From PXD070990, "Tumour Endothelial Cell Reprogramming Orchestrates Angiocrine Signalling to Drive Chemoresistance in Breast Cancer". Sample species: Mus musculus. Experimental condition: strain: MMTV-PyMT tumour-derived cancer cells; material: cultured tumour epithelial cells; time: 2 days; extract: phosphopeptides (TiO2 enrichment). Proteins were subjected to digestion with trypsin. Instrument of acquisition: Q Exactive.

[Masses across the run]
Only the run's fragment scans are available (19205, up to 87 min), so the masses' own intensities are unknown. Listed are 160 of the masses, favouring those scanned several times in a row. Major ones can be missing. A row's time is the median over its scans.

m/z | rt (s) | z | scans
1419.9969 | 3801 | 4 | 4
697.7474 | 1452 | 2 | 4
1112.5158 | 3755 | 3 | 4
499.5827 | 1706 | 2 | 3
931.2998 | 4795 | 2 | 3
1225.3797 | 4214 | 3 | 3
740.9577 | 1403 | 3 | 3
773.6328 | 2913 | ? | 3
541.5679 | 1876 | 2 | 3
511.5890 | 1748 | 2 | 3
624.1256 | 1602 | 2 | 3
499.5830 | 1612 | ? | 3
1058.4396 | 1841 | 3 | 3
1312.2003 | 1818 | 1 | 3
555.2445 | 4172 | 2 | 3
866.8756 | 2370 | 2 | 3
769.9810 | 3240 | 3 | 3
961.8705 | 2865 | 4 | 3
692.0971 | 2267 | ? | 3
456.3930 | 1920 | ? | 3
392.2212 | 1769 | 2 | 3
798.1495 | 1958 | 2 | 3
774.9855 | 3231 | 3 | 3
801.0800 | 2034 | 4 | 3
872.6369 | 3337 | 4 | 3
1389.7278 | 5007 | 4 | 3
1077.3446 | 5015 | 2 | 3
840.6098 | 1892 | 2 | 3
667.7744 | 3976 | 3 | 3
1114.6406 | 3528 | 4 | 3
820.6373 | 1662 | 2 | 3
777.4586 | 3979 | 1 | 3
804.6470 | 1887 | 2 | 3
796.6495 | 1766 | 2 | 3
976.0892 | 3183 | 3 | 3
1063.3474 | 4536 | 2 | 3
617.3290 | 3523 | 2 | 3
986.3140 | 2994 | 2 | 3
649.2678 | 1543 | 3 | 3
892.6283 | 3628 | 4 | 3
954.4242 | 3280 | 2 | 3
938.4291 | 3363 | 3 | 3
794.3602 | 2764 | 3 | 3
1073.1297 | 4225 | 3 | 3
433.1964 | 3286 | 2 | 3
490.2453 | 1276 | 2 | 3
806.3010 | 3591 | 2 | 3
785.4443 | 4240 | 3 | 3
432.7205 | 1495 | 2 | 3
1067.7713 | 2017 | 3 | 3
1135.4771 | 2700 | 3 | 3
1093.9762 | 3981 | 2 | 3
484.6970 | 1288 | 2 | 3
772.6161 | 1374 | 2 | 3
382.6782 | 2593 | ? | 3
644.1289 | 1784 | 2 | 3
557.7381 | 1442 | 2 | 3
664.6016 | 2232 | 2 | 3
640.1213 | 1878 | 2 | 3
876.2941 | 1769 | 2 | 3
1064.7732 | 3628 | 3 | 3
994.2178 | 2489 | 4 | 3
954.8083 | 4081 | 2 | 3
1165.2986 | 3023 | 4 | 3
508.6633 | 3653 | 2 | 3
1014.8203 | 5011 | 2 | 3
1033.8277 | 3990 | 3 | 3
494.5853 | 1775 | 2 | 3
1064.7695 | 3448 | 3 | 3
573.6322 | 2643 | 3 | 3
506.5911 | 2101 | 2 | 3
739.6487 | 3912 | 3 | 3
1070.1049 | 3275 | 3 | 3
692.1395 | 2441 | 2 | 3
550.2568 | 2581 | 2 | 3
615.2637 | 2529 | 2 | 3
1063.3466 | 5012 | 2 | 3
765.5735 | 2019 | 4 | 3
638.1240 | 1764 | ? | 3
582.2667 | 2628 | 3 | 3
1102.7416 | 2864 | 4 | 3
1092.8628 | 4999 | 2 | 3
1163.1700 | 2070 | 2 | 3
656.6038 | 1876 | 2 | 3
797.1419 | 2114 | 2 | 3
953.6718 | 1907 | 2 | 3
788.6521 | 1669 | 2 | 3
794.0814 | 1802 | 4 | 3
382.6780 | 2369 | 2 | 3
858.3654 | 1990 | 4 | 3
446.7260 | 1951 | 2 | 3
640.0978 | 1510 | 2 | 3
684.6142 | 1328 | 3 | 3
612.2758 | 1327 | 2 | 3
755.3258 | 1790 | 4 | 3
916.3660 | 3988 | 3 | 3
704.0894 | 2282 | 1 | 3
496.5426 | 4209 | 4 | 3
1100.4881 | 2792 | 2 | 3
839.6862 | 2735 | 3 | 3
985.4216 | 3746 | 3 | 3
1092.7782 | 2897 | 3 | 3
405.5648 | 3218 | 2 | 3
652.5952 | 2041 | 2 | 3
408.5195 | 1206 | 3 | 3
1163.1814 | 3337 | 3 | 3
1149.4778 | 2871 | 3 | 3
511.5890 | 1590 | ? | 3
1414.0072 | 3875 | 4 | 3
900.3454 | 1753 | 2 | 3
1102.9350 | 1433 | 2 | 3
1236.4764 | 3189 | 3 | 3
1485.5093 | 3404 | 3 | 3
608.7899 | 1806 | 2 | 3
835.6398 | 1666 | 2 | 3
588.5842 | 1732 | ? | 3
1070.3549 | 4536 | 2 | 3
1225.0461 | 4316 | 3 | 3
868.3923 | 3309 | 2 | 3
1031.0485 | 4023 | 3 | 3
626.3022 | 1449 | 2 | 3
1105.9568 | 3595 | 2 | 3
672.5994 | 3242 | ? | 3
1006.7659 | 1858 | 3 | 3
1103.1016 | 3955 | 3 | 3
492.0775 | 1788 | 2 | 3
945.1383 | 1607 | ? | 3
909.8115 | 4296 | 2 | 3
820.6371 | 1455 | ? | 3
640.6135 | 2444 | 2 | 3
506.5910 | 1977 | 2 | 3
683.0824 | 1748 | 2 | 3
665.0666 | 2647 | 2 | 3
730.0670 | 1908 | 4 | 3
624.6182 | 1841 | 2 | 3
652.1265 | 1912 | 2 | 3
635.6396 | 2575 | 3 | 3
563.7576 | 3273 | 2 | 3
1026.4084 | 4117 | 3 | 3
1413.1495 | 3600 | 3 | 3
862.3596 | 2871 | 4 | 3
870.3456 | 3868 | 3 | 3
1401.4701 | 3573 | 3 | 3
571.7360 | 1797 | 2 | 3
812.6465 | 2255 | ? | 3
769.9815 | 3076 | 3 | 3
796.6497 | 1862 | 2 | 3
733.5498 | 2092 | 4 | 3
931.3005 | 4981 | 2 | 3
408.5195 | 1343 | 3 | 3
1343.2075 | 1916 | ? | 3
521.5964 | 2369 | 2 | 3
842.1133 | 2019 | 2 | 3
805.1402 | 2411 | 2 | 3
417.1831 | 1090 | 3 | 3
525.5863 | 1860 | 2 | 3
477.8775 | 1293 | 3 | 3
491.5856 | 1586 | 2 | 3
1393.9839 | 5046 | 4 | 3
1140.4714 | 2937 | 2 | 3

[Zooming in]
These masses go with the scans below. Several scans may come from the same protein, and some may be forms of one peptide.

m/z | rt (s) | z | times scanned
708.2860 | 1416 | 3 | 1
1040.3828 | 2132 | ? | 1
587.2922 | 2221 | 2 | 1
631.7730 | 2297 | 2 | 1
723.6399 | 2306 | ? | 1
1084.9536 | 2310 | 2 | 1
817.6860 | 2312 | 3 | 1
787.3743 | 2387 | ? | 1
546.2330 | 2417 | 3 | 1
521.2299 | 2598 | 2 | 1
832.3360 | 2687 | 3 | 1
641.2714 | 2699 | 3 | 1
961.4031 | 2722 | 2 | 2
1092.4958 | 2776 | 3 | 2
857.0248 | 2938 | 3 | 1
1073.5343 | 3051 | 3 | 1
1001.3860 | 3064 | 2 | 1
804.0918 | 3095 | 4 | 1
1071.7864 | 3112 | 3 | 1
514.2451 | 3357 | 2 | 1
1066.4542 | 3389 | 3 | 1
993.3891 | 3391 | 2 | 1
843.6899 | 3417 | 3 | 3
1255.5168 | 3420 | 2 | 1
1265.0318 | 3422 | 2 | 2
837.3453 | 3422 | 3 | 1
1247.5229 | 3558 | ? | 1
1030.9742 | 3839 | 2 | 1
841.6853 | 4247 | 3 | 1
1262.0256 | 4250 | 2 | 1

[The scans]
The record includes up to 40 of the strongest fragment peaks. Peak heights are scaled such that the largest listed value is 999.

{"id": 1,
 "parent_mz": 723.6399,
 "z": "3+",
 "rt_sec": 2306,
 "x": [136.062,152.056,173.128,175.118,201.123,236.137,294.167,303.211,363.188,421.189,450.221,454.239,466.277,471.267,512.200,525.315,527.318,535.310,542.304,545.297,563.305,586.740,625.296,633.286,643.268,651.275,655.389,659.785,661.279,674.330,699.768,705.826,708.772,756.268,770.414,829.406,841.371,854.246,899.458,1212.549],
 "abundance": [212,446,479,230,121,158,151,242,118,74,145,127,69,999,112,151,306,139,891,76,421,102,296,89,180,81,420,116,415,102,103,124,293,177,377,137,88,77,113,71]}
Peak annotations:
| m/z | ion |
|---|---|
| 175.118 | y1 |
| 471.267 | y4 |
| 236.137 | y4++ |
| 542.304 | y5 |
| 655.389 | y6 |
| 770.414 | y7 |
| 899.458 | y8 |
| 294.167 | b2 |
| 661.279 | b5 |
| 454.239 | y4-NH3 |
| 1212.549 | y11-H2O |
| 705.826 | y13-H3PO4++ |
| 363.188 | b3-H3PO4 |
| 450.221 | b4-H3PO4 |
| 563.305 | b5-H3PO4 |
| 643.268 | b5-H2O |
| 841.371 | b7-H3PO4 |
| 421.189 | b7-H3PO4++ |
| 586.740 | b10-H3PO4++ |
| 708.772 | b12-H3PO4++ |
| 633.286 | a5 |
| 173.128 | int SL-CO |
| 201.123 | int SL |
Likeliest peptide: RHS[+79.9663]SLPT[+79.9663]ESDEDIAPAQR (50%) or RHS[+79.9663]SLPTES[+79.9663]DEDIAPAQR (35%) or RHSS[+79.9663]LPT[+79.9663]ESDEDIAPAQR (10%)

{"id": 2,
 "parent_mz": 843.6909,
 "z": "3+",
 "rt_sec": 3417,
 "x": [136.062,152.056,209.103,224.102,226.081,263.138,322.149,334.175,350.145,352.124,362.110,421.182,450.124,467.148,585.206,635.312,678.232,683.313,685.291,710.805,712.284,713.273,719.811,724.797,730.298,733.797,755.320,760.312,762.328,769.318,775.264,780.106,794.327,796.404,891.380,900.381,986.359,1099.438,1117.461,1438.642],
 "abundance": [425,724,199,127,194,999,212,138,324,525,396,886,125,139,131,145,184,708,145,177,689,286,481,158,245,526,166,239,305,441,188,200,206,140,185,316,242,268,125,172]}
Peak annotations:
| m/z | ion |
|---|---|
| 263.138 | y2 |
| 334.175 | y3 |
| 683.313 | y6 |
| 1438.642 | y14 |
| 900.381 | y17++ |
| 730.298 | b7 |
| 794.327 | y15-H2O++ |
| 891.380 | y17-H2O++ |
| 226.081 | b2-H2O |
| 712.284 | b7-H2O |
| 713.273 | b7-NH3 |
| 350.145 | int PDH |
| 362.110 | int PPS[+79.9663] |
| 421.182 | int PDHA |
Likeliest peptide: ENGSDNLPPS[+79.9663]PGSGDQTLPDHAPF (75%) or ENGSDNLPPSPGSGDQT[+79.9663]LPDHAPF (5%) or ENGSDNLPPSPGS[+79.9663]GDQTLPDHAPF (5%)

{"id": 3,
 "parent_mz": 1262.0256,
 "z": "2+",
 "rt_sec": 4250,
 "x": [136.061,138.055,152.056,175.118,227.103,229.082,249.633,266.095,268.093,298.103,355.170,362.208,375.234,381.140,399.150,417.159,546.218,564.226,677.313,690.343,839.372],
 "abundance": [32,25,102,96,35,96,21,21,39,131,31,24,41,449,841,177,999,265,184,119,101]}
Peak annotations:
| m/z | ion |
|---|---|
| 175.118 | y1 |
| 375.234 | y3 |
| 690.343 | y6 |
| 229.082 | b2 |
| 417.159 | b4 |
| 564.226 | b5 |
| 677.313 | b6 |
| 839.372 | y15-H3PO4++ |
| 298.103 | b3-H2O |
| 399.150 | b4-H2O |
| 546.218 | b5-H2O |
| 227.103 | int PE |
| 362.208 | int TFL |
Likeliest peptide: [+42.0106]-ADSTFLAPELSDTES[+79.9663]M[+15.9949]GEETVR (45%) or [+42.0106]-ADSTFLAPELS[+79.9663]DTESM[+15.9949]GEETVR (25%) or [+42.0106]-ADSTFLAPELSDT[+79.9663]ESM[+15.9949]GEETVR (20%)

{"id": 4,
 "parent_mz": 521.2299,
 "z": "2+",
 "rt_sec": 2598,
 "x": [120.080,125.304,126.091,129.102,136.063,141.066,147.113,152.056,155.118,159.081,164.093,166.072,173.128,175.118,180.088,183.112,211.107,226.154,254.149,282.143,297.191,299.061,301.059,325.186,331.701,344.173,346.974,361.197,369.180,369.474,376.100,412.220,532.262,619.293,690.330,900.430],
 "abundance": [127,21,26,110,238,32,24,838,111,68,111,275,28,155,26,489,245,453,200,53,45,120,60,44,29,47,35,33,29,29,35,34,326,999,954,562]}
Peak annotations:
| m/z | ion |
|---|---|
| 175.118 | y1 |
| 361.197 | y2 |
| 532.262 | y4 |
| 619.293 | y5 |
| 690.330 | y6 |
| 344.173 | y2-NH3 |
| 141.066 | b2-H3PO4 |
| 254.149 | b3-H3PO4 |
| 325.186 | b4-H3PO4 |
| 412.220 | b5-H3PO4 |
Likeliest peptide: AS[+79.9663]LASGNWR (98%)

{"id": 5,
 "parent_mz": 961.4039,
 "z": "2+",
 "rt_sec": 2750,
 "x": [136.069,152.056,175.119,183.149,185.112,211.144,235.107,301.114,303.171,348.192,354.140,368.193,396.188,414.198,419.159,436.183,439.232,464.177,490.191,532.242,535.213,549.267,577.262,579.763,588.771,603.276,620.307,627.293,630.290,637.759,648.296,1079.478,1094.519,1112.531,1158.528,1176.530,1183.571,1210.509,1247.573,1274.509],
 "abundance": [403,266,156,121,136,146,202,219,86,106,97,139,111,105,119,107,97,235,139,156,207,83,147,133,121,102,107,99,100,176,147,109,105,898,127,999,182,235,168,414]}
Peak annotations:
| m/z | ion |
|---|---|
| 175.119 | y1 |
| 1274.509 | y11 |
| 637.759 | y11++ |
| 464.177 | b5 |
| 577.262 | b6 |
| 648.296 | b7 |
| 1079.478 | y10-H3PO4 |
| 1176.530 | y11-H3PO4 |
| 1210.509 | y11-CH4SO |
| 588.771 | y11-H3PO4++ |
| 1247.573 | y12-H3PO4 |
| 630.290 | b7-H2O |
| 436.183 | a5 |
| 549.267 | a6 |
| 620.307 | a7 |
| 348.192 | int YAL |
Likeliest peptide: GGDYALAPGSQSSEM[+15.9949]S[+79.9663]LR (35%) or GGDYALAPGSQSS[+79.9663]EM[+15.9949]SLR (30%) or GGDYALAPGSQS[+79.9663]SEM[+15.9949]SLR (15%) or GGDYALAPGS[+79.9663]QSSEM[+15.9949]SLR (5%)

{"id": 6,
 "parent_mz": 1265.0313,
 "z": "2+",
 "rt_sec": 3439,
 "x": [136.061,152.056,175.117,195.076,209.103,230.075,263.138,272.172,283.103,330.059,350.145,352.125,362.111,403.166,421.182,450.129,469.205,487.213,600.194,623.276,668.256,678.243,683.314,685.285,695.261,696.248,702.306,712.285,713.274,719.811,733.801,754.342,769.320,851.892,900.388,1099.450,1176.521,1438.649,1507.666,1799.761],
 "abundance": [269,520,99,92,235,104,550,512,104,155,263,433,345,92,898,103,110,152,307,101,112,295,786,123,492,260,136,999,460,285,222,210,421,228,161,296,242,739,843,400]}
Peak annotations:
| m/z | ion |
|---|---|
| 263.138 | y2 |
| 683.314 | y6 |
| 1438.649 | y14 |
| 1799.761 | y17 |
| 900.388 | y17++ |
| 1507.666 | y15-H3PO4 |
| 754.342 | y15-H3PO4++ |
| 283.103 | b3-H2O |
| 600.194 | b6-NH3 |
| 712.285 | b7-H2O |
| 713.274 | b7-NH3 |
| 209.103 | int HA |
| 230.075 | int DN |
| 350.145 | int PDH |
| 362.111 | int PPS[+79.9663] |
| 421.182 | int PDHA |
Likeliest peptide: ENGSDNLPPS[+79.9663]PGSGDQTLPDHAPF (55%)

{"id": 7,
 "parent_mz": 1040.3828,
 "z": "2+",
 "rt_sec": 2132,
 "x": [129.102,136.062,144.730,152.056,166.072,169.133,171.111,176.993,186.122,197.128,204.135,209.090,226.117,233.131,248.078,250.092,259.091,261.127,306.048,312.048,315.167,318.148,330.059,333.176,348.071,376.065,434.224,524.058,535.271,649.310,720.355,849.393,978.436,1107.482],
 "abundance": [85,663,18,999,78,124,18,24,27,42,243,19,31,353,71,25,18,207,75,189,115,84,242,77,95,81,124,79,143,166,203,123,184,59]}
Peak annotations:
| m/z | ion |
|---|---|
| 204.135 | y2 |
| 333.176 | y3 |
| 434.224 | y4 |
| 535.271 | y5 |
| 649.310 | y6 |
| 720.355 | y7 |
| 849.393 | y8 |
| 978.436 | y9 |
| 1107.482 | y10 |
| 261.127 | b2 |
| 318.148 | b3 |
| 129.102 | y1-H2O |
| 186.122 | y2-H2O |
| 315.167 | y3-H2O |
| 197.128 | b2-CH4SO |
| 233.131 | a2 |
| 171.111 | int LG |
| 259.091 | int EE |
Likeliest peptide: M[+15.9949]LGEDS[+79.9663]DEEEEANTTEGK (99%)

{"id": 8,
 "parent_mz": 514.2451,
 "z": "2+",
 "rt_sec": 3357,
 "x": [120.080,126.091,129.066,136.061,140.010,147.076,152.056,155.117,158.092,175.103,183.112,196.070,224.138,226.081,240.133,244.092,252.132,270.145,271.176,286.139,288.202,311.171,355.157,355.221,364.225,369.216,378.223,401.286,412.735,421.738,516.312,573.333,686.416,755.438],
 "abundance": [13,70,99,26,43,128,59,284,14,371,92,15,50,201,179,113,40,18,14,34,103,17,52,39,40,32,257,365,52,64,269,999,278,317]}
Peak annotations:
| m/z | ion |
|---|---|
| 288.202 | y2 |
| 401.286 | y3 |
| 516.312 | y4 |
| 573.333 | y5 |
| 686.416 | y6 |
| 158.092 | y1-NH3 |
| 271.176 | y2-NH3 |
| 755.438 | y7-H3PO4 |
| 378.223 | y7-H3PO4++ |
| 421.738 | y8-H3PO4++ |
| 244.092 | b3-H3PO4 |
| 147.076 | a2 |
| 286.139 | int LGD |
Likeliest peptide: SSS[+79.9663]LGDLLR (98%)

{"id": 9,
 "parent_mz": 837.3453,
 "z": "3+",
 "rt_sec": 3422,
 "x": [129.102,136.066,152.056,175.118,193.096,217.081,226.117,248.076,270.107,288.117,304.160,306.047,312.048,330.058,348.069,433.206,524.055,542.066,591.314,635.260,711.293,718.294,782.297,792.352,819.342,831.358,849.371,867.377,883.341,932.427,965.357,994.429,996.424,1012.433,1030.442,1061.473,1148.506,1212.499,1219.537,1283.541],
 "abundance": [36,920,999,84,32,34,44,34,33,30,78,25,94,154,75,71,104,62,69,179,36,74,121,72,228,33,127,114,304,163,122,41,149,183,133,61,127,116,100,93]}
Peak annotations:
| m/z | ion |
|---|---|
| 175.118 | y1 |
| 304.160 | y2 |
| 433.206 | y3 |
| 635.260 | y5 |
| 782.297 | y6 |
| 883.341 | y7 |
| 996.424 | y8 |
| 1212.499 | y10 |
| 1283.541 | y11 |
| 965.357 | b9 |
| 718.294 | y6-CH4SO |
| 819.342 | y7-CH4SO |
| 932.427 | y8-CH4SO |
| 1061.473 | y9-CH4SO |
| 1148.506 | y10-CH4SO |
| 1219.537 | y11-CH4SO |
| 711.293 | b7-H3PO4 |
| 867.377 | b9-H3PO4 |
| 1030.442 | b10-H3PO4 |
| 270.107 | int ASE-H2O |
| 288.117 | int ASE |
Likeliest peptide: [-17.0265]-QTS[+79.9663]KGEDVGYVASEITM[+15.9949]SDEER (65%) or [-17.0265]-QT[+79.9663]SKGEDVGYVASEITM[+15.9949]SDEER (30%)

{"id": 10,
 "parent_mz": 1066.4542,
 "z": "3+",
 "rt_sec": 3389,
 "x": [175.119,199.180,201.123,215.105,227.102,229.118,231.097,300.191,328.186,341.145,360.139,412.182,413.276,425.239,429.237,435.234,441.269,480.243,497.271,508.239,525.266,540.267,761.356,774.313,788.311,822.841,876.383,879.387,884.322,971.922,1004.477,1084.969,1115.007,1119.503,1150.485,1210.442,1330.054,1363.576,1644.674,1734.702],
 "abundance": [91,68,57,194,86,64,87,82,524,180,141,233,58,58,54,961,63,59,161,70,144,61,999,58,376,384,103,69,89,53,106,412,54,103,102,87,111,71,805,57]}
Peak annotations:
| m/z | ion |
|---|---|
| 175.119 | y1 |
| 435.234 | y3 |
| 761.356 | y6 |
| 876.383 | y7 |
| 1004.477 | y8 |
| 1119.503 | y9 |
| 1363.576 | y11 |
| 215.105 | b2 |
| 328.186 | b3 |
| 441.269 | b4 |
| 774.313 | y13-H3PO4++ |
| 1644.674 | y14-H3PO4 |
| 822.841 | y14-H3PO4++ |
| 879.387 | y15-H3PO4++ |
| 971.922 | y17-H3PO4++ |
| 1084.969 | y19-H3PO4++ |
| 1150.485 | y20-H3PO4++ |
| 1330.054 | y23-H3PO4++ |
| 300.191 | a3 |
| 413.276 | a4 |
| 201.123 | int DI-CO |
| 227.102 | int PE |
| 229.118 | int DI |
| 231.097 | int TE |
| 341.145 | int PEN |
| 360.139 | int TEE |
| 412.182 | int PENA |
| 525.266 | int PENAL |
Likeliest peptide: VDIITEEMPENALPS[+79.9663]DEDDKDPNDPYR (99%)

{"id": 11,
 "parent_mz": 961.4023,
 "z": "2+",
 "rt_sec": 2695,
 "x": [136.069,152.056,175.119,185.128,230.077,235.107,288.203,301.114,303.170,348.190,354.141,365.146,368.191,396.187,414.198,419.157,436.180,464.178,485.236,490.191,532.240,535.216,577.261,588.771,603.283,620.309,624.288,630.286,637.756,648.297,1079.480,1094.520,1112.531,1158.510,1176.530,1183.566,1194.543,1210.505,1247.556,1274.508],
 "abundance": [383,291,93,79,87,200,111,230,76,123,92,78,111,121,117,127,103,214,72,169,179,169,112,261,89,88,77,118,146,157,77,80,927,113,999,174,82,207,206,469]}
Peak annotations:
| m/z | ion |
|---|---|
| 175.119 | y1 |
| 288.203 | y2 |
| 1274.508 | y11 |
| 637.756 | y11++ |
| 230.077 | b3 |
| 464.178 | b5 |
| 577.261 | b6 |
| 648.297 | b7 |
| 1079.480 | y10-H3PO4 |
| 1176.530 | y11-H3PO4 |
| 1210.505 | y11-CH4SO |
| 588.771 | y11-H3PO4++ |
| 1247.556 | y12-H3PO4 |
| 624.288 | y12-H3PO4++ |
| 630.286 | b7-H2O |
| 436.180 | a5 |
| 185.128 | int AL |
| 235.107 | int YA |
| 348.190 | int YAL |
Likeliest peptide: GGDYALAPGSQSSEM[+15.9949]S[+79.9663]LR (35%) or GGDYALAPGSQSS[+79.9663]EM[+15.9949]SLR (30%) or GGDYALAPGSQS[+79.9663]SEM[+15.9949]SLR (15%) or GGDYALAPGS[+79.9663]QSSEM[+15.9949]SLR (5%)

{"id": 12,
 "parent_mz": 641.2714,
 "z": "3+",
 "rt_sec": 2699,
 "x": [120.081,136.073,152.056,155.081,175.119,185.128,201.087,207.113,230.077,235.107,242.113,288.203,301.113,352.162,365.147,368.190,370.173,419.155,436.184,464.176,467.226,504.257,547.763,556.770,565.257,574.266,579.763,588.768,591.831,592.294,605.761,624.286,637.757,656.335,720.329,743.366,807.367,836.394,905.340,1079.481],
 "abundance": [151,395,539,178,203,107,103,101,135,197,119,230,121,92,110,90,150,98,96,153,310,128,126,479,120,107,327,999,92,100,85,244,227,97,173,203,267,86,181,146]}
Peak annotations:
| m/z | ion |
|---|---|
| 175.119 | y1 |
| 288.203 | y2 |
| 905.340 | y7 |
| 637.757 | y11++ |
| 230.077 | b3 |
| 464.176 | b5 |
| 504.257 | y4-H3PO4 |
| 720.329 | y6-H3PO4 |
| 807.367 | y7-H3PO4 |
| 1079.481 | y10-H3PO4 |
| 588.768 | y11-H3PO4++ |
| 605.761 | y11-CH4SO++ |
| 624.286 | y12-H3PO4++ |
| 436.184 | a5 |
| 155.081 | int PG |
| 185.128 | int AL |
| 207.113 | int YA-CO |
| 235.107 | int YA |
| 242.113 | int PGS |
| 370.173 | int PGSQ |
| 136.073 | immonium Y |
Likeliest peptide: GGDYALAPGSQSSEM[+15.9949]S[+79.9663]LR (95%)

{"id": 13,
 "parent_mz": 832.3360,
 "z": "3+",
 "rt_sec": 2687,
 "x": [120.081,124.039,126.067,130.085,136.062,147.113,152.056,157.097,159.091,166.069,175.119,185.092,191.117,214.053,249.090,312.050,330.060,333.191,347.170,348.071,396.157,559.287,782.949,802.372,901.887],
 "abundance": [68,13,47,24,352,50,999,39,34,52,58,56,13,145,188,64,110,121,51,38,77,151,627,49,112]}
Peak annotations:
| m/z | ion |
|---|---|
| 147.113 | y1 |
| 333.191 | y2 |
| 559.287 | y4 |
| 802.372 | y6 |
| 249.090 | b2 |
| 396.157 | b3 |
| 130.085 | y1-NH3 |
| 901.887 | y15-H3PO4++ |
| 185.092 | b2-CH4SO |
| 347.170 | int FAQ |
| 120.081 | immonium F |
| 159.091 | immonium W |
Likeliest peptide: TM[+15.9949]FAQVESDDEES[+79.9663]KNEPEWK (50%) or TM[+15.9949]FAQVES[+79.9663]DDEESKNEPEWK (40%)

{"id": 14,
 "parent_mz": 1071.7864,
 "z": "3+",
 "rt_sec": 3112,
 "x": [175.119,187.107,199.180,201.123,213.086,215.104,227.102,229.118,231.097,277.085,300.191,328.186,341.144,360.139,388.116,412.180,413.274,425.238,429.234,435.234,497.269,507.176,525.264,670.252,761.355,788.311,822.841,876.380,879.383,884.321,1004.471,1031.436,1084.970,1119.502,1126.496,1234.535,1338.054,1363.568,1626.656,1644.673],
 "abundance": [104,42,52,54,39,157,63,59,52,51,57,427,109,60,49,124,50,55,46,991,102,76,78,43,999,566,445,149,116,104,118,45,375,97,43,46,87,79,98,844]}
Relative to scan 10, this peptide measures about 16.00 Da heavier. Shared peaks include that scan's b3, y1, y3, y6, y7, y8, y9 and y11.
Peak annotations:
| m/z | ion |
|---|---|
| 175.119 | y1 |
| 435.234 | y3 |
| 761.355 | y6 |
| 876.380 | y7 |
| 1004.471 | y8 |
| 1119.502 | y9 |
| 1234.535 | y10 |
| 1363.568 | y11 |
| 215.104 | b2 |
| 328.186 | b3 |
| 1644.673 | y14-H3PO4 |
| 822.841 | y14-H3PO4++ |
| 879.383 | y15-H3PO4++ |
| 1084.970 | y19-H3PO4++ |
| 1338.054 | y23-H3PO4++ |
| 187.107 | a2 |
| 300.191 | a3 |
| 201.123 | int DI-CO |
| 213.086 | int DP |
| 227.102 | int PE |
| 229.118 | int DI |
| 231.097 | int TE |
| 277.085 | int EM[+15.9949] |
| 341.144 | int PEN |
| 360.139 | int TEE |
| 412.180 | int PENA |
| 507.176 | int TEEM[+15.9949] |
| 525.264 | int PENAL |
Likeliest peptide: VDIITEEM[+15.9949]PENALPS[+79.9663]DEDDKDPNDPYR (99%)

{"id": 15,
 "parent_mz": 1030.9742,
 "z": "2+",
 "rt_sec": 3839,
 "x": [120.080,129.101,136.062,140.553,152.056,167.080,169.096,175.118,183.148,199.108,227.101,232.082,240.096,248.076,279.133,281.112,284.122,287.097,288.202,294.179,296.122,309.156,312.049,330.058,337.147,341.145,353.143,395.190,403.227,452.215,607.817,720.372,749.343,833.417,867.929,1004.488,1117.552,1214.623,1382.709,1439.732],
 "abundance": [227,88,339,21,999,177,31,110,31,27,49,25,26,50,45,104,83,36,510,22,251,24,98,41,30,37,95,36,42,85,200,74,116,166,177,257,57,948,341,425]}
Peak annotations:
| m/z | ion |
|---|---|
| 175.118 | y1 |
| 288.202 | y2 |
| 403.227 | y3 |
| 1004.488 | y8 |
| 1214.623 | y10 |
| 607.817 | y10++ |
| 1382.709 | y12 |
| 1439.732 | y13 |
| 720.372 | y13++ |
| 833.417 | y15++ |
| 867.929 | y16-H3PO4++ |
| 395.190 | b4-H3PO4 |
| 749.343 | b8-H3PO4 |
| 169.096 | int PA |
| 199.108 | int PE-CO |
| 227.101 | int PE |
| 284.122 | int PEG |
| 452.215 | int PEGPA |
Likeliest peptide: DLS[+79.9663]PEGPAPLTEEELDLR (99%)

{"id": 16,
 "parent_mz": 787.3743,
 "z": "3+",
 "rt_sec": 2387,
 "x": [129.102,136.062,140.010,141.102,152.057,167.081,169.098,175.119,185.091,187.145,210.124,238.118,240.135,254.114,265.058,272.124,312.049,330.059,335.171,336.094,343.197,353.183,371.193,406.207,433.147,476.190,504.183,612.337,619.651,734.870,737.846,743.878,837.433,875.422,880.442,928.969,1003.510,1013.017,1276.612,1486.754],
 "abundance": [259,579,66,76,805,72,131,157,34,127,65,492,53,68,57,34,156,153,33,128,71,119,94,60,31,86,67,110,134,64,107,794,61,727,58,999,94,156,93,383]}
Peak annotations:
| m/z | ion |
|---|---|
| 175.119 | y1 |
| 875.422 | y8 |
| 1003.510 | y9 |
| 1276.612 | y12 |
| 1486.754 | y14 |
| 743.878 | y14++ |
| 880.442 | y17++ |
| 928.969 | y18++ |
| 1013.017 | y20++ |
| 169.098 | b2 |
| 336.094 | b3 |
| 433.147 | b4 |
| 504.183 | b5 |
| 734.870 | y14-H2O++ |
| 238.118 | b3-H3PO4 |
| 335.171 | b4-H3PO4 |
| 406.207 | b5-H3PO4 |
| 141.102 | a2 |
| 476.190 | a5 |
| 167.081 | int PS-H2O |
| 185.091 | int PS |
| 254.114 | int PSS-H2O |
| 265.058 | int PS[+79.9663] |
| 272.124 | int PSS |
| 353.183 | int PAPS |
| 371.193 | int PSSV |
| 612.337 | int PLGSEK |
Likeliest peptide: APS[+79.9663]PAPSSVPLGSEKPSSVSQDR (90%)

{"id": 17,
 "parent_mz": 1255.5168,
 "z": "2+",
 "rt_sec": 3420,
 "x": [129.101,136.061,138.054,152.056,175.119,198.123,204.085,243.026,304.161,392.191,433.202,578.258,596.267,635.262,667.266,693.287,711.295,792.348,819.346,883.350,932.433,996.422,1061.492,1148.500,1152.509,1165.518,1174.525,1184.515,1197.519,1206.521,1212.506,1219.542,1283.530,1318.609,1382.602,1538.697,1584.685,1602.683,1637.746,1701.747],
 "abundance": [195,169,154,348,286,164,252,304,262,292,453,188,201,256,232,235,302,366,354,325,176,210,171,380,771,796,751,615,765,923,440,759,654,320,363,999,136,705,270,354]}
Peak annotations:
| m/z | ion |
|---|---|
| 175.119 | y1 |
| 304.161 | y2 |
| 433.202 | y3 |
| 635.262 | y5 |
| 883.350 | y7 |
| 996.422 | y8 |
| 1212.506 | y10 |
| 1283.530 | y11 |
| 1382.602 | y12 |
| 1602.683 | y14 |
| 1701.747 | y15 |
| 693.287 | b13++ |
| 819.346 | y7-CH4SO |
| 932.433 | y8-CH4SO |
| 1148.500 | y10-CH4SO |
| 1219.542 | y11-CH4SO |
| 1318.609 | y12-CH4SO |
| 1538.697 | y14-CH4SO |
| 1584.685 | y14-H2O |
| 596.267 | b6-H3PO4 |
| 711.295 | b7-H3PO4 |
| 1206.521 | parent-H3PO4++ |
Likeliest peptide: [-17.0265]-QTS[+79.9663]KGEDVGYVASEITM[+15.9949]SDEER (80%) or [-17.0265]-QT[+79.9663]SKGEDVGYVASEITM[+15.9949]SDEER (20%)

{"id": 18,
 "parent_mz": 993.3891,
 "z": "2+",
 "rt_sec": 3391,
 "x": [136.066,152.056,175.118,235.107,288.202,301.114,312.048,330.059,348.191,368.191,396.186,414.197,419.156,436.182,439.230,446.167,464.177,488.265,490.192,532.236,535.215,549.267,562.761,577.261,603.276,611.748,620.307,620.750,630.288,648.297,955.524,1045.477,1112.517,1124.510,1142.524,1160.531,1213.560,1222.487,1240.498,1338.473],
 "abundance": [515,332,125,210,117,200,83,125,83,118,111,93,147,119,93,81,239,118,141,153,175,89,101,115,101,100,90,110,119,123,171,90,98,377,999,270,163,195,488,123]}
Peak annotations:
| m/z | ion |
|---|---|
| 175.118 | y1 |
| 288.202 | y2 |
| 1338.473 | y11 |
| 464.177 | b5 |
| 577.261 | b6 |
| 648.297 | b7 |
| 488.265 | y4-H3PO4 |
| 1240.498 | y11-H3PO4 |
| 620.750 | y11-H3PO4++ |
| 446.167 | b5-H2O |
| 630.288 | b7-H2O |
| 436.182 | a5 |
| 549.267 | a6 |
| 348.191 | int YAL |
Likeliest peptide: GGDYALAPGS[+79.9663]QSSEMS[+79.9663]LR (35%) or GGDYALAPGSQS[+79.9663]SEMS[+79.9663]LR (25%) or GGDYALAPGSQSS[+79.9663]EMS[+79.9663]LR (20%)

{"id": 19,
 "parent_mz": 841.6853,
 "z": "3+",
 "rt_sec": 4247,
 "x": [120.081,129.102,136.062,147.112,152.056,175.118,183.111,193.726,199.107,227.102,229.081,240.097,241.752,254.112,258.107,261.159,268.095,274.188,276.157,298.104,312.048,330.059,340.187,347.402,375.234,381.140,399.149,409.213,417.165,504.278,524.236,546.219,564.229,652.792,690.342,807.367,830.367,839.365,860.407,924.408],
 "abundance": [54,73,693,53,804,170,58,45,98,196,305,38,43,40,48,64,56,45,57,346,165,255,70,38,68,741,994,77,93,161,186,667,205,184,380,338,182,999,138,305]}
Peak annotations:
| m/z | ion |
|---|---|
| 175.118 | y1 |
| 274.188 | y2 |
| 375.234 | y3 |
| 504.278 | y4 |
| 690.342 | y6 |
| 924.408 | y8 |
| 229.081 | b2 |
| 417.165 | b4 |
| 564.229 | b5 |
| 860.407 | y8-CH4SO |
| 839.365 | y15-H3PO4++ |
| 298.104 | b3-H2O |
| 399.149 | b4-H2O |
| 546.219 | b5-H2O |
| 199.107 | int PE-CO |
| 227.102 | int PE |
| 261.159 | int FL |
| 340.187 | int PEL |
| 120.081 | immonium F |
Likeliest peptide: [+42.0106]-ADSTFLAPELSDT[+79.9663]ESM[+15.9949]GEETVR (45%) or [+42.0106]-ADSTFLAPELS[+79.9663]DTESM[+15.9949]GEETVR (40%)

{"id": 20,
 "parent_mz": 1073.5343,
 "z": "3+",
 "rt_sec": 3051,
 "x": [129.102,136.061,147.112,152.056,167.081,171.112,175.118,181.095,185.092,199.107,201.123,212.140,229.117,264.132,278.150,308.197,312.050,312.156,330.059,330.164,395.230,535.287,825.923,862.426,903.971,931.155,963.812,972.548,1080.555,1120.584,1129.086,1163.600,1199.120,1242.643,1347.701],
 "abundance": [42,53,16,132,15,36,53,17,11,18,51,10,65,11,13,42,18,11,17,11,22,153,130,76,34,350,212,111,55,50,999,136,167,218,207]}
Peak annotations:
| m/z | ion |
|---|---|
| 175.118 | y1 |
| 972.548 | y9 |
| 825.923 | y17++ |
| 903.971 | y18++ |
| 1080.555 | y21++ |
| 1129.086 | y22++ |
| 963.812 | y28+++ |
| 229.117 | b2 |
| 330.164 | b3 |
| 535.287 | y10-H2O++ |
| 1163.600 | y23-H3PO4++ |
| 1199.120 | y24-H3PO4++ |
| 1347.701 | y27-H3PO4++ |
| 312.156 | b3-H2O |
| 201.123 | a2 |
| 167.081 | int PS-H2O |
| 171.112 | int TP-CO |
| 181.095 | int TP-H2O |
| 185.092 | int PS |
| 199.107 | int TP |
| 308.197 | int PPL |
| 395.230 | int PPLS |
Likeliest peptide: VETPPLSAS[+79.9663]PPQQRPPGPGTGDSAQTLPSLR (90%)

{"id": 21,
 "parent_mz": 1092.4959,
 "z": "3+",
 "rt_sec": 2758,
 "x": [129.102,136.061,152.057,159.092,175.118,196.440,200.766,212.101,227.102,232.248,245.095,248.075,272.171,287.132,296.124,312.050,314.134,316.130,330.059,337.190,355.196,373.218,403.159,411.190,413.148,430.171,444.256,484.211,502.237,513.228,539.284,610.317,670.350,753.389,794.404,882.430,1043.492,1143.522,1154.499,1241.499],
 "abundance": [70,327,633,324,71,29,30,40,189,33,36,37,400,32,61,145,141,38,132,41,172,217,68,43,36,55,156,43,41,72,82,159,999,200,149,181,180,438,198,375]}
Peak annotations:
| m/z | ion |
|---|---|
| 175.118 | y1 |
| 272.171 | y2 |
| 373.218 | y3 |
| 444.256 | y4 |
| 670.350 | y6 |
| 1241.499 | y11 |
| 753.389 | y7-H3PO4 |
| 882.430 | y8-H3PO4 |
| 1143.522 | y11-H3PO4 |
| 212.101 | int NP |
| 227.102 | int PE |
| 287.132 | int SAQ |
| 296.124 | int SPE-H2O |
| 314.134 | int SPE |
| 316.130 | int WE |
| 355.196 | int PEK |
| 403.159 | int SWE |
| 430.171 | int WEN |
| 513.228 | int PESAQ |
| 539.284 | int PSPEK |
| 610.317 | int PEKPSA |
| 159.092 | immonium W |
Likeliest peptide: VSWENPSPEKPSAPESAQLSSSET[+79.9663]PEATPR (85%)

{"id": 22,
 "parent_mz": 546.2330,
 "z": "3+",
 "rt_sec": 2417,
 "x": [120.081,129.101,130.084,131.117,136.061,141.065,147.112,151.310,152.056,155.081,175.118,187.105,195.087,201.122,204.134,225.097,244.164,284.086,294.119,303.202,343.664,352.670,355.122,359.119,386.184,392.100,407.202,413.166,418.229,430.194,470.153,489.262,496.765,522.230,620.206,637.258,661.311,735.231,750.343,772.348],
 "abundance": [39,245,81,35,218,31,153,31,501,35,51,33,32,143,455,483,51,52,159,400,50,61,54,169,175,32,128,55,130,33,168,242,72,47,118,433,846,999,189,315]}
Peak annotations:
| m/z | ion |
|---|---|
| 147.112 | y1 |
| 204.134 | y2 |
| 303.202 | y3 |
| 418.229 | y4 |
| 489.262 | y5 |
| 661.311 | y7 |
| 225.097 | b2 |
| 392.100 | b3 |
| 620.206 | b5 |
| 735.231 | b6 |
| 129.101 | y1-H2O |
| 130.084 | y1-NH3 |
| 187.105 | y2-NH3 |
| 772.348 | y8-NH3 |
| 386.184 | y8-H2O++ |
| 294.119 | b3-H3PO4 |
| 407.202 | b4-H3PO4 |
| 522.230 | b5-H3PO4 |
| 637.258 | b6-H3PO4 |
| 359.119 | b6-H2O++ |
| 750.343 | b7-H3PO4 |
Likeliest peptide: SHS[+79.9663]LDDLQGDADVGK (95%)

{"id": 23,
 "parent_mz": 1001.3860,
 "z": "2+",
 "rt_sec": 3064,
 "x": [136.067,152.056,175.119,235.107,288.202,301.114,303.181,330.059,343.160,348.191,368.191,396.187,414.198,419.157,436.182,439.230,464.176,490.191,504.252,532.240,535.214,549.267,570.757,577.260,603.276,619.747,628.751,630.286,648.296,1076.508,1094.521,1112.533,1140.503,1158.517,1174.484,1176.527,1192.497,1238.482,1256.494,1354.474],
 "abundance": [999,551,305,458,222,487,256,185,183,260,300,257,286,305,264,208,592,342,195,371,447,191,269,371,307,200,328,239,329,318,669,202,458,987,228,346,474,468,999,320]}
Peak annotations:
| m/z | ion |
|---|---|
| 175.119 | y1 |
| 288.202 | y2 |
| 1354.474 | y11 |
| 464.176 | b5 |
| 577.260 | b6 |
| 648.296 | b7 |
| 1256.494 | y11-H3PO4 |
| 628.751 | y11-H3PO4++ |
| 630.286 | b7-H2O |
| 436.182 | a5 |
| 549.267 | a6 |
| 348.191 | int YAL |
Likeliest peptide: GGDYALAPGSQS[+79.9663]SEM[+15.9949]S[+79.9663]LR (30%) or GGDYALAPGS[+79.9663]QSSEM[+15.9949]S[+79.9663]LR (20%) or GGDYALAPGSQSS[+79.9663]EM[+15.9949]S[+79.9663]LR (15%) or GGDYALAPGSQS[+79.9663]S[+79.9663]EM[+15.9949]SLR (5%)

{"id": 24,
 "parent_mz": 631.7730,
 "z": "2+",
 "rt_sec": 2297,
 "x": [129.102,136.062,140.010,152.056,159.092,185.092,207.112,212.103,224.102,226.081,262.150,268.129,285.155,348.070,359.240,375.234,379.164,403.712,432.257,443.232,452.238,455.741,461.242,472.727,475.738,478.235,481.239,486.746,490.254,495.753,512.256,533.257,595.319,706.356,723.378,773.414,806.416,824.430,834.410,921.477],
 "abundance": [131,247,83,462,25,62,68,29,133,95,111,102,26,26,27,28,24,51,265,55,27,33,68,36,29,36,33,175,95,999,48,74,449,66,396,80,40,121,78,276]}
Peak annotations:
| m/z | ion |
|---|---|
| 262.150 | y2 |
| 375.234 | y3 |
| 432.257 | y4 |
| 595.319 | y5 |
| 723.378 | y6 |
| 824.430 | y7 |
| 921.477 | y8 |
| 461.242 | y8++ |
| 706.356 | y6-NH3 |
| 806.416 | y7-H2O |
| 403.712 | y7-H2O++ |
| 452.238 | y8-H2O++ |
| 495.753 | y9-H3PO4++ |
Likeliest peptide: SSS[+79.9663]PTQYGLSR (95%)

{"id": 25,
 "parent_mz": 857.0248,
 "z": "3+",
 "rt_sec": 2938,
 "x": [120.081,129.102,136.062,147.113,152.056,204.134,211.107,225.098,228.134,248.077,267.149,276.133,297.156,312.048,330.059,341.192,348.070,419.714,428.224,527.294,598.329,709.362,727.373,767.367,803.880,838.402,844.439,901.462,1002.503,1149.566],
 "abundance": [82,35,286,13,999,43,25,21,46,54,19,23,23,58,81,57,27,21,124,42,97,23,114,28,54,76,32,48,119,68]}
Peak annotations:
| m/z | ion |
|---|---|
| 147.113 | y1 |
| 204.134 | y2 |
| 341.192 | y3 |
| 428.224 | y4 |
| 527.294 | y5 |
| 598.329 | y6 |
| 727.373 | y7 |
| 1002.503 | y9 |
| 1149.566 | y10 |
| 803.880 | y15++ |
| 228.134 | b2 |
| 129.102 | y1-H2O |
| 709.362 | y7-H2O |
| 838.402 | y8-NH3 |
| 211.107 | b2-NH3 |
| 297.156 | b3-H3PO4 |
| 120.081 | immonium F |
Likeliest peptide: INS[+79.9663]SGKES[+79.9663]PGSSEFFQEAVSHGK (40%) or INS[+79.9663]S[+79.9663]GKESPGSSEFFQEAVSHGK (30%) or INSS[+79.9663]GKES[+79.9663]PGSSEFFQEAVSHGK (15%) or INSSGKES[+79.9663]PGS[+79.9663]SEFFQEAVSHGK (5%)

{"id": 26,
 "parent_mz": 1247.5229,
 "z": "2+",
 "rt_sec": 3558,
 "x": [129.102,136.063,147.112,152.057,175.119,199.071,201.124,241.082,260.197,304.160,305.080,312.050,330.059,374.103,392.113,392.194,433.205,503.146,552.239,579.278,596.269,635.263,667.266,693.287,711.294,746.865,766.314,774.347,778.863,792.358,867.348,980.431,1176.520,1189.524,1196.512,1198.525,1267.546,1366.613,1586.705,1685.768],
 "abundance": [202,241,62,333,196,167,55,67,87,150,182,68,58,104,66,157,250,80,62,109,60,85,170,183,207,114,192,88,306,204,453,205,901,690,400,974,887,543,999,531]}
Peak annotations:
| m/z | ion |
|---|---|
| 175.119 | y1 |
| 304.160 | y2 |
| 433.205 | y3 |
| 635.263 | y5 |
| 766.314 | y6 |
| 867.348 | y7 |
| 980.431 | y8 |
| 1196.512 | y10 |
| 1267.546 | y11 |
| 1366.613 | y12 |
| 1586.705 | y14 |
| 1685.768 | y15 |
| 693.287 | b13++ |
| 596.269 | b6-H3PO4 |
| 711.294 | b7-H3PO4 |
| 1198.525 | parent-H3PO4++ |
Likeliest peptide: [-17.0265]-QTS[+79.9663]KGEDVGYVASEITMSDEER (80%) or [-17.0265]-QT[+79.9663]SKGEDVGYVASEITMSDEER (20%)

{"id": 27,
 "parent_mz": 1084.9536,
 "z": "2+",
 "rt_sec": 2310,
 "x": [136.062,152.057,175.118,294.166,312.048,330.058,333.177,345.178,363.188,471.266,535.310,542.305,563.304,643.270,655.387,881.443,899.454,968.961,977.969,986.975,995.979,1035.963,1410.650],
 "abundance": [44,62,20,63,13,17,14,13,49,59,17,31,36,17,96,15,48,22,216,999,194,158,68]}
Peak annotations:
| m/z | ion |
|---|---|
| 175.118 | y1 |
| 471.266 | y4 |
| 542.305 | y5 |
| 655.387 | y6 |
| 899.454 | y8 |
| 294.166 | b2 |
| 881.443 | y8-H2O |
| 1410.650 | y13-H3PO4 |
| 363.188 | b3-H3PO4 |
| 563.304 | b5-H3PO4 |
| 643.270 | b5-H2O |
| 1035.963 | parent-H3PO4++ |
Likeliest peptide: RHS[+79.9663]SLPTES[+79.9663]DEDIAPAQR (55%) or RHS[+79.9663]SLPT[+79.9663]ESDEDIAPAQR (20%) or RHS[+79.9663]S[+79.9663]LPTESDEDIAPAQR (10%) or RHSS[+79.9663]LPTES[+79.9663]DEDIAPAQR (5%)

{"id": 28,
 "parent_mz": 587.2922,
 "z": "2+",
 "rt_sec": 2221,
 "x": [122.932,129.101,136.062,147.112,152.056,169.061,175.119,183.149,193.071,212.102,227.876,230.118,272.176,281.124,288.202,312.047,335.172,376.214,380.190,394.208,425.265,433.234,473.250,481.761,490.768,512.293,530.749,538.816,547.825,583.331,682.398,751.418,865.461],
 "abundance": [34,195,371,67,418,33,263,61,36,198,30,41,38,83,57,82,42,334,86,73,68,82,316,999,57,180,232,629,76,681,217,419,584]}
Peak annotations:
| m/z | ion |
|---|---|
| 175.119 | y1 |
| 288.202 | y2 |
| 425.265 | y3 |
| 512.293 | y4 |
| 583.331 | y5 |
| 682.398 | y6 |
| 530.749 | y9++ |
| 751.418 | y7-H3PO4 |
| 376.214 | y7-H3PO4++ |
| 865.461 | y8-H3PO4 |
| 433.234 | y8-H3PO4++ |
| 481.761 | y9-H3PO4++ |
| 394.208 | b4-H3PO4 |
| 183.149 | a2 |
| 212.102 | int PN |
Likeliest peptide: LPNS[+79.9663]VASHIR (99%)

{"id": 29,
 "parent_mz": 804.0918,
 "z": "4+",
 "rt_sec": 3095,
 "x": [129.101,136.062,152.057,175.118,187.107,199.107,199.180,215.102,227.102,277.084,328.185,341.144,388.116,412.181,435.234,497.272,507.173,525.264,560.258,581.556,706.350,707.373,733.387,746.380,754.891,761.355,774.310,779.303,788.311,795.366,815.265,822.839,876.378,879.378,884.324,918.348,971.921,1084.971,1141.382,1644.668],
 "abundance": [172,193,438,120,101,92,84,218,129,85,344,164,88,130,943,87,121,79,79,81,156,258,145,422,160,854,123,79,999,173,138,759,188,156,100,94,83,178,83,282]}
Same neutral mass as scan 14, in a different charge state and at about the same time. Recurring here: scan 14's b2, b3, y1, y3, y6 and y7.
Peak annotations:
| m/z | ion |
|---|---|
| 175.118 | y1 |
| 435.234 | y3 |
| 761.355 | y6 |
| 876.378 | y7 |
| 560.258 | y9++ |
| 412.181 | y10+++ |
| 581.556 | y14+++ |
| 215.102 | b2 |
| 328.185 | b3 |
| 774.310 | y13-H3PO4++ |
| 1644.668 | y14-H3PO4 |
| 822.839 | y14-H3PO4++ |
| 879.378 | y15-H3PO4++ |
| 971.921 | y17-H3PO4++ |
| 1084.971 | y19-H3PO4++ |
| 187.107 | a2 |
| 199.107 | int PE-CO |
| 227.102 | int PE |
| 277.084 | int EM[+15.9949] |
| 341.144 | int PEN |
| 507.173 | int TEEM[+15.9949] |
| 525.264 | int PENAL |
Likeliest peptide: VDIITEEM[+15.9949]PENALPS[+79.9663]DEDDKDPNDPYR (99%)

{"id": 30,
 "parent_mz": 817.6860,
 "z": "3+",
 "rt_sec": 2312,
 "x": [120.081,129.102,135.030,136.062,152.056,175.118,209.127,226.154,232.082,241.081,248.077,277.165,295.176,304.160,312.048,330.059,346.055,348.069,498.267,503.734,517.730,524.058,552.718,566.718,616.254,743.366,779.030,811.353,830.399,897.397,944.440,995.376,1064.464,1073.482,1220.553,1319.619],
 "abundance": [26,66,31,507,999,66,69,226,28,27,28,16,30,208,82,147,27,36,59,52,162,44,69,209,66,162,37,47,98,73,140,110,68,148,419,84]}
Peak annotations:
| m/z | ion |
|---|---|
| 175.118 | y1 |
| 304.160 | y2 |
| 743.366 | y6 |
| 830.399 | y7 |
| 944.440 | y8 |
| 1073.482 | y9 |
| 1220.553 | y10 |
| 1319.619 | y11 |
| 226.154 | b2 |
| 995.376 | b9 |
| 566.718 | b10++ |
| 616.254 | b11++ |
| 1064.464 | y19-H3PO4++ |
| 209.127 | b2-NH3 |
| 295.176 | b3-H3PO4 |
| 897.397 | b9-H3PO4 |
| 517.730 | b10-H3PO4++ |
| 120.081 | immonium F |
Likeliest peptide: KPS[+79.9663]TEGGEEHVFENSPVQDER (70%) or KPST[+79.9663]EGGEEHVFENSPVQDER (25%)

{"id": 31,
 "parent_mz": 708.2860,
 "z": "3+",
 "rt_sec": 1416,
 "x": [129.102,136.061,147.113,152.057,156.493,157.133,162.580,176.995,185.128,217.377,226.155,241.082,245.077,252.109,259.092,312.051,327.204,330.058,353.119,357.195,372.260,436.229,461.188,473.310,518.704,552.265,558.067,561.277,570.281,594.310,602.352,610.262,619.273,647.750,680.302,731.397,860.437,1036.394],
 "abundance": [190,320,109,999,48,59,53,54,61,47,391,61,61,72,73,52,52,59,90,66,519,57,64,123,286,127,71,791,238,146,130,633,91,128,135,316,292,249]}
Peak annotations:
| m/z | ion |
|---|---|
| 147.113 | y1 |
| 372.260 | y3 |
| 473.310 | y4 |
| 602.352 | y5 |
| 731.397 | y6 |
| 860.437 | y7 |
| 610.262 | y10++ |
| 185.128 | b2 |
| 436.229 | b4 |
| 680.302 | b6 |
| 129.102 | y1-H2O |
| 357.195 | y6-H2O++ |
| 461.188 | b9-H3PO4++ |
| 1036.394 | b10-H3PO4 |
| 518.704 | b10-H3PO4++ |
| 647.750 | b12-H3PO4++ |
| 157.133 | a2 |
| 226.155 | int PK |
| 241.082 | int EE-H2O |
| 245.077 | int DE |
| 252.109 | int NH |
| 259.092 | int EE |
| 327.204 | int TPK |
Likeliest peptide: LANHDEGS[+79.9663]DDEEEETPKK (99%)

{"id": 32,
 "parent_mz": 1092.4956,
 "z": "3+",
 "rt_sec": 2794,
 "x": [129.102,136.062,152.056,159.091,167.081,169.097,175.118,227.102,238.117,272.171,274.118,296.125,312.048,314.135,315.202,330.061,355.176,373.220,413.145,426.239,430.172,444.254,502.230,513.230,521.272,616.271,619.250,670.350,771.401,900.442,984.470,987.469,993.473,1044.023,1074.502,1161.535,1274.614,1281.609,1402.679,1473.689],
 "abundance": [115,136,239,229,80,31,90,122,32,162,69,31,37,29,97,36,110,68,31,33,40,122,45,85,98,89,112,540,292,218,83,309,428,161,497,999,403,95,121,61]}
Same precursor as scan 21. A modification may sit on another residue here, which would move the fragments between the two sites. Recurring here: scan 21's y1, y2, y3, y4 and y6.
Peak annotations:
| m/z | ion |
|---|---|
| 175.118 | y1 |
| 272.171 | y2 |
| 373.220 | y3 |
| 444.254 | y4 |
| 670.350 | y6 |
| 771.401 | y7 |
| 900.442 | y8 |
| 987.469 | y9 |
| 1074.502 | y10 |
| 1161.535 | y11 |
| 1274.614 | y12 |
| 1402.679 | y13 |
| 502.230 | b4 |
| 616.271 | b5 |
| 426.239 | y4-H2O |
| 1281.609 | y25-H3PO4++ |
| 169.097 | b2-H2O |
| 355.176 | b3-H2O |
| 227.102 | int PE |
| 274.118 | int SW |
| 296.125 | int PES-H2O |
| 314.135 | int PES |
| 430.172 | int WEN |
| 513.230 | int PESAQ |
| 619.250 | int PS[+79.9663]PEK |
| 159.091 | immonium W |
Likeliest peptide: VSWENPS[+79.9663]PEKPSAPESAQLSSSETPEATPR (55%) or VSWENPSPEKPS[+79.9663]APESAQLSSSETPEATPR (30%) or VSWENPSPEKPSAPES[+79.9663]AQLSSSETPEATPR (10%)

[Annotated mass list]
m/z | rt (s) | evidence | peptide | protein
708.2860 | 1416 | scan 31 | LANHDEGS[+79.9663]DDEEEETPKK | Cc2d1a
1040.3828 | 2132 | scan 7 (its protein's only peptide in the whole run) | M[+15.9949]LGEDS[+79.9663]DEEEEANTTEGK | Slc4a1ap (rests on one peptide)
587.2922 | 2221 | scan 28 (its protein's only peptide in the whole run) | LPNS[+79.9663]VASHIR | Ttc7a (rests on one peptide)
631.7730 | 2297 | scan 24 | SSS[+79.9663]PTQYGLSR | Map3k20
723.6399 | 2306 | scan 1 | RHS[+79.9663]SLPT[+79.9663]ESDEDIAPAQR (site uncertain) | Ap3d1
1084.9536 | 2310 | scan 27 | RHS[+79.9663]SLPTES[+79.9663]DEDIAPAQR (site uncertain) | Ap3d1
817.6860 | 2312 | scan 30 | KPS[+79.9663]TEGGEEHVFENSPVQDER (site uncertain) | a variant or close relative of Sash1
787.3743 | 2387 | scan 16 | APS[+79.9663]PAPSSVPLGSEKPSSVSQDR | Ankrd17
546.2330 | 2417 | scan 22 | SHS[+79.9663]LDDLQGDADVGK | Sash1
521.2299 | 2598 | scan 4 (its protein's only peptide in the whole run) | AS[+79.9663]LASGNWR | Maged1 (rests on one peptide)
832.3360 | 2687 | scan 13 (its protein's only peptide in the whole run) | TM[+15.9949]FAQVESDDEES[+79.9663]KNEPEWK (site uncertain) | Wdr70 (rests on one peptide)
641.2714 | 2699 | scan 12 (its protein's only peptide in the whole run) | GGDYALAPGSQSSEM[+15.9949]S[+79.9663]LR | H2-D1 (or a close relative) (rests on one peptide)
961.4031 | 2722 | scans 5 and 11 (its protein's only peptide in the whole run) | GGDYALAPGSQSSEM[+15.9949]S[+79.9663]LR (site uncertain) | H2-D1 (or a close relative) (rests on one peptide)
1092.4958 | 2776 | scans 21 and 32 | VSWENPSPEKPSAPESAQLSSSET[+79.9663]PEATPR | Plekho2
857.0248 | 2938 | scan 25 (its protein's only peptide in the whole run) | INS[+79.9663]SGKES[+79.9663]PGSSEFFQEAVSHGK (site uncertain) | Mier1 (rests on one peptide)
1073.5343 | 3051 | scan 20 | VETPPLSAS[+79.9663]PPQQRPPGPGTGDSAQTLPSLR | Tsc22d4
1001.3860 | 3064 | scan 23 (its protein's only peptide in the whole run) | GGDYALAPGSQS[+79.9663]SEM[+15.9949]S[+79.9663]LR (only a guess) | H2-D1 (or a close relative), if the peptide is right (rests on one peptide)
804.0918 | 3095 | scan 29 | VDIITEEM[+15.9949]PENALPS[+79.9663]DEDDKDPNDPYR | Ap3d1
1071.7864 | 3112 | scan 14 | VDIITEEM[+15.9949]PENALPS[+79.9663]DEDDKDPNDPYR | Ap3d1
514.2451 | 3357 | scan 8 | SSS[+79.9663]LGDLLR | Plekho2
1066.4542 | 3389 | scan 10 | VDIITEEMPENALPS[+79.9663]DEDDKDPNDPYR | Ap3d1
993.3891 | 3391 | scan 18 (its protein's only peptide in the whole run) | GGDYALAPGS[+79.9663]QSSEMS[+79.9663]LR (only a guess) | H2-D1 (or a close relative), if the peptide is right (rests on one peptide)
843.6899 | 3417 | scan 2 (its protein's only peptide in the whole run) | ENGSDNLPPS[+79.9663]PGSGDQTLPDHAPF (site uncertain) | Tpd52l2 (rests on one peptide)
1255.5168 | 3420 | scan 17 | [-17.0265]-QTS[+79.9663]KGEDVGYVASEITM[+15.9949]SDEER (site uncertain) | Sash1
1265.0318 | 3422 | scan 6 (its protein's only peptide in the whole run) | ENGSDNLPPS[+79.9663]PGSGDQTLPDHAPF (uncertain) | Tpd52l2, if the peptide is right (rests on one peptide)
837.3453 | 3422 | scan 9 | [-17.0265]-QTS[+79.9663]KGEDVGYVASEITM[+15.9949]SDEER (site uncertain) | Sash1
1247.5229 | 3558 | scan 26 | [-17.0265]-QTS[+79.9663]KGEDVGYVASEITMSDEER (site uncertain) | Sash1
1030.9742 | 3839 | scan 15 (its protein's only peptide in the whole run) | DLS[+79.9663]PEGPAPLTEEELDLR | Gmip (rests on one peptide)
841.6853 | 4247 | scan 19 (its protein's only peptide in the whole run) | [+42.0106]-ADSTFLAPELSDT[+79.9663]ESM[+15.9949]GEETVR (site uncertain) | Pih1d1 (rests on one peptide)
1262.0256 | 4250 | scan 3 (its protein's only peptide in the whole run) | [+42.0106]-ADSTFLAPELSDTES[+79.9663]M[+15.9949]GEETVR (site uncertain) | Pih1d1 (rests on one peptide)

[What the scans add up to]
- Scans 1, 10, 14, 27 and 29: 2 peptides of AP-3 complex subunit delta-1 (Ap3d1, O54774). These scans cover residues 752-796 of its 1199 residues.
- Scans 8, 21 and 32: 2 peptides of Pleckstrin homology domain-containing family O member 2 (Plekho2, Q8K124). These scans cover residues 273-302 and 393-401 of its 495 residues.
- Scans 9, 17, 22, 26 and 30: 3 peptides of SAM and SH3 domain-containing protein 1 (Sash1, P59808) or of its close relatives.